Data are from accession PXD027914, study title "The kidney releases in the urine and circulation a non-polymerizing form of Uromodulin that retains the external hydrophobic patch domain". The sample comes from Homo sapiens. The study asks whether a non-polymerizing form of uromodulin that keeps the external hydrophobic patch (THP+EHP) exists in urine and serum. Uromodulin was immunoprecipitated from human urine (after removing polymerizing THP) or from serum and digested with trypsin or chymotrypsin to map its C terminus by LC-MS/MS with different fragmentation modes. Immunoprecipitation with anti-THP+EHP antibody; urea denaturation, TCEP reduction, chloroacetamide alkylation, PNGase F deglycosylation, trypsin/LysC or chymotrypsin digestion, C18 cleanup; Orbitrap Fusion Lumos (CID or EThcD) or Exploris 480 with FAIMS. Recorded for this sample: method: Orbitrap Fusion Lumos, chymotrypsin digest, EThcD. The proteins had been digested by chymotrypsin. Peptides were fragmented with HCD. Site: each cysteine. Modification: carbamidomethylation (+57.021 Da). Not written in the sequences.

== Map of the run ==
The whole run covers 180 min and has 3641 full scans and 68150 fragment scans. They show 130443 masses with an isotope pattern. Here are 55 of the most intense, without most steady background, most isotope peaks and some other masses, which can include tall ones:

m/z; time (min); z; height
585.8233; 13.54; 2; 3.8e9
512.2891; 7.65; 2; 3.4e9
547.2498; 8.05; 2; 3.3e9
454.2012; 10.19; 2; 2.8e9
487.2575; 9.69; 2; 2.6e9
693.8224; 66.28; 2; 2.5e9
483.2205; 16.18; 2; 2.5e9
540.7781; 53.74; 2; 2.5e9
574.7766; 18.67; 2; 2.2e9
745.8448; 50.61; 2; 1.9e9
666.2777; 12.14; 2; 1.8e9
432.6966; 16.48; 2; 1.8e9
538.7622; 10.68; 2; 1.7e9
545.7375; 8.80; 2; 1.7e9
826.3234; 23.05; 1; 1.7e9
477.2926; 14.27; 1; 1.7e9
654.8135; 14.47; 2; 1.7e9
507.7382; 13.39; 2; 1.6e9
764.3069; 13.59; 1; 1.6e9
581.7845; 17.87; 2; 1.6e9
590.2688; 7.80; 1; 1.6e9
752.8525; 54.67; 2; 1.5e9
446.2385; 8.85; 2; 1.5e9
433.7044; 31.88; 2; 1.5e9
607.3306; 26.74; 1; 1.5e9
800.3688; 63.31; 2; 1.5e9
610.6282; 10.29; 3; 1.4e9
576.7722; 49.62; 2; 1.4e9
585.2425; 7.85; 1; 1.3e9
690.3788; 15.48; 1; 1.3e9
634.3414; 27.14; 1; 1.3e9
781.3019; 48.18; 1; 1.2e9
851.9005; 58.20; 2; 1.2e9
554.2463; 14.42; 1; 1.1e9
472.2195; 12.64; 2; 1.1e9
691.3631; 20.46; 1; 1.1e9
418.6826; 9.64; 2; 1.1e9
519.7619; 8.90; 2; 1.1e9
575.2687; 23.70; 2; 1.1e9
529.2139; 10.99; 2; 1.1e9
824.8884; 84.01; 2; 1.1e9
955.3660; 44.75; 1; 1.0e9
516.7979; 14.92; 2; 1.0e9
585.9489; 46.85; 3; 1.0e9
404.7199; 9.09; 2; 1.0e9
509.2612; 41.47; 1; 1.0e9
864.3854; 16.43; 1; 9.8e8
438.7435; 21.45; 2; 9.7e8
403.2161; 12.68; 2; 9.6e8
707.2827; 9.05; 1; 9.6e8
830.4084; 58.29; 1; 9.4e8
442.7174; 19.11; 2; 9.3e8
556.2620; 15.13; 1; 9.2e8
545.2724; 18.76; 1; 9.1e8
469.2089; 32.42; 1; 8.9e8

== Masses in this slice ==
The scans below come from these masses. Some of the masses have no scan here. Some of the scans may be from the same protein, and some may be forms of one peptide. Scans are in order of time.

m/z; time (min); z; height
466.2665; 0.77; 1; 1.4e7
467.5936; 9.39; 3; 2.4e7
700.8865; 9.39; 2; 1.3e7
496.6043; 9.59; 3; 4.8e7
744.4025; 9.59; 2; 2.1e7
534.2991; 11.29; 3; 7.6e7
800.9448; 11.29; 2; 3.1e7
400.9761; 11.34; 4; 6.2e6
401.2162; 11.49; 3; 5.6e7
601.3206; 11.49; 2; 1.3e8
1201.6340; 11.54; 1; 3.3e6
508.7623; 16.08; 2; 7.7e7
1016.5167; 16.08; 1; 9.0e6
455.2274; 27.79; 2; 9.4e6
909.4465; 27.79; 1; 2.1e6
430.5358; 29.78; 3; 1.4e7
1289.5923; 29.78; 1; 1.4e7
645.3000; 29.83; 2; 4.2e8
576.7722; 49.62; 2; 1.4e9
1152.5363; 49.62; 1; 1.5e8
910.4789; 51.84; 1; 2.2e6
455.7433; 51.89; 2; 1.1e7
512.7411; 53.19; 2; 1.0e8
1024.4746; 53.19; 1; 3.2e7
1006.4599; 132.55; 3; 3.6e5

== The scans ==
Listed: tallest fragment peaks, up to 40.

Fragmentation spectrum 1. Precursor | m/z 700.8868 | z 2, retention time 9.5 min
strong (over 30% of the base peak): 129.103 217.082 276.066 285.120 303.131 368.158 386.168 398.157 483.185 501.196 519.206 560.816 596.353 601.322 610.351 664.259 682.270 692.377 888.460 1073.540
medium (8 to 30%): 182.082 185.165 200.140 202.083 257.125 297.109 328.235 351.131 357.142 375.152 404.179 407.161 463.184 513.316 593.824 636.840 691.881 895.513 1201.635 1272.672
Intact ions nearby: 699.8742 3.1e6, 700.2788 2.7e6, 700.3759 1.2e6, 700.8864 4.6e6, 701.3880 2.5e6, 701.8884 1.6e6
Explained peaks: y(1) 182.08, y(7) 888.46, y(9) 1073.54, y(10) 1201.64, y(10)++ 601.32, y(11) 1272.67, y(11)++ 636.84, b(2) 200.14, b(3) 328.24, b(5) 513.32, b(8) 895.51, b(10)++ 560.82, b(11)++ 610.35, parent-H2O++ 691.88, parent-NH3++ 692.38
Candidates:
- KAKGQPREPQVY, high
Protein: Immunoglobulin gamma-1 heavy chain (P0DOX5) (or a close relative)

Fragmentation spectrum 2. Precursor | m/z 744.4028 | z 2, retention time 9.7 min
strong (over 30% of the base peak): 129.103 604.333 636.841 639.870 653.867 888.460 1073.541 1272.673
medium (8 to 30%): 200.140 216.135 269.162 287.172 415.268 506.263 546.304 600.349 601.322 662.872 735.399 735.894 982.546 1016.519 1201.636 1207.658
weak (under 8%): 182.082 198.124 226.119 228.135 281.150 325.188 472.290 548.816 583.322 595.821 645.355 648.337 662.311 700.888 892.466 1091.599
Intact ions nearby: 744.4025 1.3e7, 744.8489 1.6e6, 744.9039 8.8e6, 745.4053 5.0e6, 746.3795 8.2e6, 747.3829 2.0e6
Relative to scan 1, the neutral mass is about 87.03 Da heavier. Shared peaks include that scan's y(1), y(7), y(9), y(10), y(10)++, y(11) and y(11)++. Shifted by that mass, divided by the ion's charge: scan 1's b(2) to 287.17 (b(3) here), b(3) to 415.27 (b(4) here), b(5) to 600.35 (b(6) here), b(8) to 982.55 (b(9) here), b(10)++ to 604.33 (b(11)++ here).
Explained peaks: y(1) 182.08, y(2) 281.15, y(4) 506.26, y(7) 888.46, y(8) 1016.52, y(9) 1073.54, y(10) 1201.64, y(10)++ 601.32, y(11) 1272.67, y(11)++ 636.84, y(12)++ 700.89, b(2) 216.14, b(3) 287.17, b(4) 415.27, b(5) 472.29, b(6) 600.35, b(9) 982.55, b(11) 1207.66, b(11)++ 604.33, b(12)++ 653.87, b(2)-H2O 198.12, b(3)-H2O 269.16, b(6)-NH3 583.32, b(11)-NH3++ 595.82, b(12)-NH3++ 645.36, parent-H2O++ 735.40, parent-NH3++ 735.89, internal KA 200.14, internal QP 226.12, internal QV 228.14, internal PQV 325.19
Candidates:
- SKAKGQPREPQVY, high
Protein: Immunoglobulin gamma-1 heavy chain (P0DOX5) (or a close relative)

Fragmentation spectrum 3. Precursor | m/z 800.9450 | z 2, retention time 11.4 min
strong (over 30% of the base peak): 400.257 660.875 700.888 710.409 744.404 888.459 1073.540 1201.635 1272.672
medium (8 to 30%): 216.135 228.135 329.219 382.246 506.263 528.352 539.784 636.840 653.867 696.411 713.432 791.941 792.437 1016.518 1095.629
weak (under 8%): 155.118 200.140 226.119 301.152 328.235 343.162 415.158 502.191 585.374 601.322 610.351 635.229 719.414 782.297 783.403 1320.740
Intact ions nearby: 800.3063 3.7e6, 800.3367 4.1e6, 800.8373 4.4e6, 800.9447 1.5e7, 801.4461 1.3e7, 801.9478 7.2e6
Against scan 2, the neutral mass is about 113.08 Da heavier. The peaks in common include that scan's y(7), y(8), y(9), y(10), y(10)++, y(11), y(11)++ and y(12)++. Moved by the same mass: scan 2's b(2) to 329.22 (b(3) here), b(3) to 400.26 (b(4) here), b(4) to 528.35 (b(5) here), b(5) to 585.37 (b(6) here), b(6) to 713.43 (b(7) here).
Explained peaks: y(4) 506.26, y(7) 888.46, y(8) 1016.52, y(9) 1073.54, y(10) 1201.64, y(10)++ 601.32, y(11) 1272.67, y(11)++ 636.84, y(12)++ 700.89, y(13)++ 744.40, b(3) 329.22, b(4) 400.26, b(5) 528.35, b(6) 585.37, b(7) 713.43, b(10) 1095.63, b(12) 1320.74, b(12)++ 660.88, b(13)++ 710.41, b(4)-H2O 382.25, b(7)-NH3 696.41, parent-H2O++ 791.94, parent-NH3++ 792.44, internal KA 200.14, internal SK 216.14, internal QP 226.12, internal QV 228.14, internal KAK 328.24
Candidates:
- ISKAKGQPREPQVY, high
Protein: Immunoglobulin gamma-1 heavy chain (P0DOX5) (or a close relative)

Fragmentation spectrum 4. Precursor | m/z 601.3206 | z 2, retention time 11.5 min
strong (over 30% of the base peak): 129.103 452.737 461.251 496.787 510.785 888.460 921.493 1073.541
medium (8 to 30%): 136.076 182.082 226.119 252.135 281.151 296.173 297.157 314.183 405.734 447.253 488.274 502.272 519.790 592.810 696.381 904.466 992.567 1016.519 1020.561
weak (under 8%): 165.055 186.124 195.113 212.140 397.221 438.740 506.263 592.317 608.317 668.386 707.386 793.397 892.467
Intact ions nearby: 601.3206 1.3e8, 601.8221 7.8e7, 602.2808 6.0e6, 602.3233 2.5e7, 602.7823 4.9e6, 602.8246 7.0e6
Compared with scan 1, this peptide measures about 199.13 Da lighter. The peaks in common include that scan's y(1), y(7) and y(9). Shifted by that mass, divided by the ion's charge: scan 1's b(5) to 314.18 (b(3) here), b(8) to 696.38 (b(6) here), b(10)++ to 461.25 (b(8)++ here), b(11)++ to 510.79 (b(9)++ here).
Explained peaks: y(1) 182.08, y(2) 281.15, y(4) 506.26, y(7) 888.46, y(8) 1016.52, y(9) 1073.54, b(2) 186.12, b(3) 314.18, b(6) 696.38, b(7)++ 397.22, b(8) 921.49, b(8)++ 461.25, b(9) 1020.56, b(9)++ 510.79, b(3)-H2O 296.17, b(3)-NH3 297.16, b(8)-NH3 904.47, b(8)-NH3++ 452.74, b(9)-NH3++ 502.27, a(6) 668.39, a(9) 992.57, parent-H2O++ 592.32, parent-NH3++ 592.81, internal QP 226.12, internal PREPQ 608.32, internal PREPQV 707.39, immonium Y 136.08
Candidates:
- KGQPREPQVY, high
Protein: Immunoglobulin gamma-1 heavy chain (P0DOX5) (or a close relative)

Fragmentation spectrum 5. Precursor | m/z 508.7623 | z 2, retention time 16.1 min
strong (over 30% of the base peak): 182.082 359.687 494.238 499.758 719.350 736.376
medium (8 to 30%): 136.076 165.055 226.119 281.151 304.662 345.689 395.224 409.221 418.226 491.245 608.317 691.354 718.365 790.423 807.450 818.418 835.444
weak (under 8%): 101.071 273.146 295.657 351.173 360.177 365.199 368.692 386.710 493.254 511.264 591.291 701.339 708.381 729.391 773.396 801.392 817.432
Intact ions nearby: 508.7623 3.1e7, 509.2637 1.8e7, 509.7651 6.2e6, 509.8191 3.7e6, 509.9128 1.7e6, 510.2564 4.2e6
Against scan 4, the neutral mass is about 185.12 Da lighter. Recurring here: scan 4's y(1) and y(2). Shifted by that mass, divided by the ion's charge: scan 4's b(6) to 511.26 (b(4) here), b(7)++ to 304.66 (b(5)++ here), b(8) to 736.38 (b(6) here), b(8)++ to 368.69 (b(6)++ here), b(9) to 835.44 (b(7) here).
Explained peaks: y(1) 182.08, y(2) 281.15, b(2) 226.12, b(4) 511.26, b(5) 608.32, b(5)++ 304.66, b(6) 736.38, b(6)++ 368.69, b(7) 835.44, b(7)++ 418.23, y(6)-H2O 773.40, b(3)-NH3 365.20, b(4)-H2O 493.25, b(4)-NH3 494.24, b(5)-NH3 591.29, b(5)-H2O++ 295.66, b(6)-H2O 718.37, b(6)-NH3 719.35, b(6)-H2O++ 359.69, b(6)-NH3++ 360.18, b(7)-H2O 817.43, b(7)-NH3 818.42, b(7)-H2O++ 409.22, a(1) 101.07, a(6) 708.38, a(7) 807.45, parent-H2O++ 499.76, immonium Y 136.08
Candidates:
- QPREPQVY, high
Protein: Immunoglobulin gamma-1 heavy chain (P0DOX5) (or a close relative)

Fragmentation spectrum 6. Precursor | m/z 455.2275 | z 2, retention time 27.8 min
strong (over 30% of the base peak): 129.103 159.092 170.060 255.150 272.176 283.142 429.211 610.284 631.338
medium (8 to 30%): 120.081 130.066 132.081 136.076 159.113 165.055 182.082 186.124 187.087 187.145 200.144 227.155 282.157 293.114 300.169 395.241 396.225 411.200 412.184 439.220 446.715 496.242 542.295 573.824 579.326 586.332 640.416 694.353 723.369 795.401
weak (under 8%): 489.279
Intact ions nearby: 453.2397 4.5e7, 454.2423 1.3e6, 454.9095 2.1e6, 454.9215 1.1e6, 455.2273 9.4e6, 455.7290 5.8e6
Explained peaks: y(1) 182.08, y(3) 439.22, y(4) 496.24, y(5) 610.28, y(6) 723.37, b(2) 300.17, y(2)-H2O 293.11, a(2) 272.18, parent-NH3++ 446.72, internal NGKE 429.21, immonium Y 136.08, immonium W 159.09
Candidates:
- WLNGKEY, high
Protein: Immunoglobulin gamma-1 heavy chain (P0DOX5) (or a close relative)

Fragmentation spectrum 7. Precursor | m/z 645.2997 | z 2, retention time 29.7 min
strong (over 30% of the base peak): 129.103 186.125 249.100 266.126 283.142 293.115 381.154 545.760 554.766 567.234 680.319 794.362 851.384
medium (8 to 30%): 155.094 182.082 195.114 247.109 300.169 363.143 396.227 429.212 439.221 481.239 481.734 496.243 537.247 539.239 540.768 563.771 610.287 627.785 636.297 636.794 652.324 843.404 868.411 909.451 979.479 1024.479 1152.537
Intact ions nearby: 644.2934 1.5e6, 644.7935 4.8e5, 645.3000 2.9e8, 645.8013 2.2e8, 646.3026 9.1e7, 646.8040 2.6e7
Relative to scan 6, this peptide measures about 380.14 Da heavier. The peaks in common include that scan's y(1), y(3), y(4) and y(5). Shifted by that mass: scan 6's b(2) to 680.32 (b(5) here).
Explained peaks: y(1) 182.08, y(3) 439.22, y(4) 496.24, y(5) 610.29, y(7) 909.45, y(8) 1024.48, y(9) 1152.54, b(2) 266.13, b(3) 381.15, b(4) 567.23, b(5) 680.32, b(6) 794.36, b(7) 851.38, b(8) 979.48, b(9)++ 554.77, y(2)-H2O 293.12, b(2)-NH3 249.10, b(3)-H2O 363.14, b(8)-H2O++ 481.24, b(8)-NH3++ 481.73, b(9)-H2O++ 545.76, a(4) 539.24, a(5) 652.32, parent-H2O++ 636.30, parent-NH3++ 636.79, internal GK 186.13, internal NGK 300.17, internal NGKE 429.21
Candidates:
- HQDWLNGKEY, high
Protein: Immunoglobulin gamma-1 heavy chain (P0DOX5) (or a close relative)

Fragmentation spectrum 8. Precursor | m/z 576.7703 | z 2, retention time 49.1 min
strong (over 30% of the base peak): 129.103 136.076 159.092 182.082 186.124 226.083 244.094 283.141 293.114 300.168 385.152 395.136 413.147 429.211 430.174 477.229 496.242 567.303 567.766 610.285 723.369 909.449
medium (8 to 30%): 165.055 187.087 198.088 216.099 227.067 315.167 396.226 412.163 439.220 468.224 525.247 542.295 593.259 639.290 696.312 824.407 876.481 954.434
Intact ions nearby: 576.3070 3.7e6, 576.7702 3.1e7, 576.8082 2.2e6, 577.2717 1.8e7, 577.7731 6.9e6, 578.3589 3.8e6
Relative to scan 7, the neutral mass is about 137.06 Da lighter. The peaks in common include scan 7's y(1), y(3), y(4), y(5) and y(7). Shifted by that mass: that scan's b(3) to 244.09 (b(2) here), b(4) to 430.17 (b(3) here).
Explained peaks: y(1) 182.08, y(3) 439.22, y(4) 496.24, y(5) 610.29, y(6) 723.37, y(7) 909.45, b(2) 244.09, b(3) 430.17, y(2)-H2O 293.11, y(5)-NH3 593.26, b(2)-H2O 226.08, b(2)-NH3 227.07, b(3)-H2O 412.16, b(3)-NH3 413.15, b(4)-H2O 525.25, b(5)-H2O 639.29, b(6)-H2O 696.31, b(7)-H2O 824.41, b(8)-NH3 954.43, b(8)-H2O++ 477.23, a(2) 216.10, parent-H2O++ 567.77, internal GK 186.12, internal NGK 300.17, internal GKE 315.17, internal NGKE 429.21, immonium Y 136.08, immonium W 159.09
Candidates:
- QDWLNGKEY, high
Protein: Immunoglobulin gamma-1 heavy chain (P0DOX5) (or a close relative)

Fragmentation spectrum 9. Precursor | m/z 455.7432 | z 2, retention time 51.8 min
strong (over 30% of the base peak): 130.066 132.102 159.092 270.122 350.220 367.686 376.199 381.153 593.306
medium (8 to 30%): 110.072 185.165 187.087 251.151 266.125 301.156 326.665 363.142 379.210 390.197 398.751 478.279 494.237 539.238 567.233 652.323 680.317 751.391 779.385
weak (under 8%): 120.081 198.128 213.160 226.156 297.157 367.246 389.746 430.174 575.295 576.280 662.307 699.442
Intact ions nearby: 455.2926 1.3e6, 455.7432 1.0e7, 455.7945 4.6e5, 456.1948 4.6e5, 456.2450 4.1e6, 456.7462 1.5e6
Explained peaks: y(1) 132.10, b(2) 213.16, b(3) 350.22, b(4) 478.28, b(5) 593.31, b(5)++ 297.16, b(6) 779.39, b(6)++ 390.20, y(5)-H2O 680.32, b(5)-H2O 575.30, b(5)-NH3 576.28, a(2) 185.17, a(6) 751.39, internal LH 251.15, internal HQ 266.13, internal LHQ 379.21, internal HQD 381.15, internal QDW 430.17, internal LHQD 494.24, internal HQDW 567.23, immonium H 110.07, immonium W 159.09
Candidates:
- VLHQDWL, high
Protein: Immunoglobulin gamma-1 heavy chain (P0DOX5) (or a close relative)

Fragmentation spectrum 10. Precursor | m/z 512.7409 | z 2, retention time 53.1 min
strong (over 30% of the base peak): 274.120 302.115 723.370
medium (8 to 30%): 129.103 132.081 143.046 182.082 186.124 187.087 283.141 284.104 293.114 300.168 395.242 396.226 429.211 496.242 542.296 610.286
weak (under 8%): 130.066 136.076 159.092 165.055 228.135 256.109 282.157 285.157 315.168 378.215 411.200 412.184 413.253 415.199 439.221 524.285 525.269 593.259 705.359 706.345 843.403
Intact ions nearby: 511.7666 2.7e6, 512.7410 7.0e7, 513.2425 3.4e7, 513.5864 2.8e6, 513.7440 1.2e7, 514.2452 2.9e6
Relative to scan 6, the neutral mass is about 115.03 Da heavier. Recurring here: that scan's y(1), y(3), y(4), y(5) and y(6). Shifted by that mass: scan 6's b(2) to 415.20 (b(3) here).
Explained peaks: y(1) 182.08, y(3) 439.22, y(4) 496.24, y(5) 610.29, y(6) 723.37, b(2) 302.12, b(3) 415.20, b(7) 843.40, y(2)-H2O 293.11, y(5)-NH3 593.26, y(6)-H2O 705.36, y(6)-NH3 706.35, b(2)-H2O 284.10, a(2) 274.12, internal GK 186.12, internal LN 228.14, internal LNG 285.16, internal NGK 300.17, internal GKE 315.17, internal LNGK 413.25, internal NGKE 429.21, immonium Y 136.08, immonium W 159.09
Candidates:
- DWLNGKEY, high
Protein: Immunoglobulin gamma-1 heavy chain (P0DOX5) (or a close relative)

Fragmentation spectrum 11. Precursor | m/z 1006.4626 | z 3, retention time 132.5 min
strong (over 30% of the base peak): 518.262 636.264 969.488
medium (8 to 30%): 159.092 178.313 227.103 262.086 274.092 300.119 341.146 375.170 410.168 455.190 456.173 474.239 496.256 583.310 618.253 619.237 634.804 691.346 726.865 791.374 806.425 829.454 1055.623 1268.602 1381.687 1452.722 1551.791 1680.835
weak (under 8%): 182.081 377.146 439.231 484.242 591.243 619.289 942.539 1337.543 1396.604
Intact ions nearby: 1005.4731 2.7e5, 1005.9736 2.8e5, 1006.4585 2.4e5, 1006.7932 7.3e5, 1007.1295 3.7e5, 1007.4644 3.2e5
Explained peaks: y(1) 182.08, y(3) 410.17, y(5) 636.26, y(11) 1337.54, b(2) 262.09, b(3) 375.17, b(4) 474.24, b(7) 806.43, b(8) 969.49, b(11) 1268.60, b(11)++ 634.80, b(12) 1381.69, b(12)++ 691.35, b(13) 1452.72, b(13)++ 726.87, b(14) 1551.79, b(15) 1680.84, y(5)-H2O 618.25, y(5)-NH3 619.24, internal PE 227.10, internal PSD 300.12, internal PEN 341.15, internal PENN 455.19, internal PSDIA 484.24, internal KGFY 496.26, internal PSDIAV 583.31, immonium W 159.09
Candidates:
- TCLVKGFYPSDIAVEWESNGQPENNY, high
Protein: Immunoglobulin gamma-1 heavy chain (P0DOX5) (or a close relative)

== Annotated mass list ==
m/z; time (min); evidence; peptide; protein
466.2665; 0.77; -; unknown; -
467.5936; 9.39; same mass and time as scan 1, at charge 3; KAKGQPREPQVY; Immunoglobulin gamma-1 heavy chain (P0DOX5) (or a close relative)
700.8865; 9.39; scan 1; KAKGQPREPQVY; Immunoglobulin gamma-1 heavy chain (P0DOX5) (or a close relative)
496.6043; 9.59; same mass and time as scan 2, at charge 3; SKAKGQPREPQVY; Immunoglobulin gamma-1 heavy chain (P0DOX5) (or a close relative)
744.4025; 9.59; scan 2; SKAKGQPREPQVY; Immunoglobulin gamma-1 heavy chain (P0DOX5) (or a close relative)
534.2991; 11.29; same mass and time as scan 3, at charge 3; ISKAKGQPREPQVY; Immunoglobulin gamma-1 heavy chain (P0DOX5) (or a close relative)
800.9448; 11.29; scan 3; ISKAKGQPREPQVY; Immunoglobulin gamma-1 heavy chain (P0DOX5) (or a close relative)
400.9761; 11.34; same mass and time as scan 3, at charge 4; ISKAKGQPREPQVY; Immunoglobulin gamma-1 heavy chain (P0DOX5) (or a close relative)
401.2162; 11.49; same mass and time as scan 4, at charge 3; KGQPREPQVY; Immunoglobulin gamma-1 heavy chain (P0DOX5) (or a close relative)
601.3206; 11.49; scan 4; KGQPREPQVY; Immunoglobulin gamma-1 heavy chain (P0DOX5) (or a close relative)
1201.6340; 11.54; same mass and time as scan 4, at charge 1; KGQPREPQVY; Immunoglobulin gamma-1 heavy chain (P0DOX5) (or a close relative)
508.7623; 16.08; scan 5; QPREPQVY; Immunoglobulin gamma-1 heavy chain (P0DOX5) (or a close relative)
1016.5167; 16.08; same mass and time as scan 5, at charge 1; QPREPQVY; Immunoglobulin gamma-1 heavy chain (P0DOX5) (or a close relative)
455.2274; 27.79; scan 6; WLNGKEY; Immunoglobulin gamma-1 heavy chain (P0DOX5) (or a close relative)
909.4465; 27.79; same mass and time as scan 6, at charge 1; WLNGKEY; Immunoglobulin gamma-1 heavy chain (P0DOX5) (or a close relative)
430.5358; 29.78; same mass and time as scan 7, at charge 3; HQDWLNGKEY; Immunoglobulin gamma-1 heavy chain (P0DOX5) (or a close relative)
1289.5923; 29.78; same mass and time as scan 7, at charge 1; HQDWLNGKEY; Immunoglobulin gamma-1 heavy chain (P0DOX5) (or a close relative)
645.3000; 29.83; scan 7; HQDWLNGKEY; Immunoglobulin gamma-1 heavy chain (P0DOX5) (or a close relative)
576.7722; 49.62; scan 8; QDWLNGKEY; Immunoglobulin gamma-1 heavy chain (P0DOX5) (or a close relative)
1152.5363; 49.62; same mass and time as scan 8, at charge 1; QDWLNGKEY; Immunoglobulin gamma-1 heavy chain (P0DOX5) (or a close relative)
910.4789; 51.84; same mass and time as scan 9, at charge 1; VLHQDWL; Immunoglobulin gamma-1 heavy chain (P0DOX5) (or a close relative)
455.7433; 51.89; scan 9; VLHQDWL; Immunoglobulin gamma-1 heavy chain (P0DOX5) (or a close relative)
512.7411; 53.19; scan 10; DWLNGKEY; Immunoglobulin gamma-1 heavy chain (P0DOX5) (or a close relative)
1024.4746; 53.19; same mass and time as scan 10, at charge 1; DWLNGKEY; Immunoglobulin gamma-1 heavy chain (P0DOX5) (or a close relative)
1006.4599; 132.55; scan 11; TCLVKGFYPSDIAVEWESNGQPENNY; Immunoglobulin gamma-1 heavy chain (P0DOX5) (or a close relative)

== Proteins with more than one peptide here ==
- Scans 1, 2, 3, 4, 5, 6, 7, 8, 9, 10 and 11: 11 peptides of Immunoglobulin gamma-1 heavy chain (P0DOX5). These scans cover residues 310-321, 338-351 and 368-393 of its 449 residues. Each could also come from a close relative.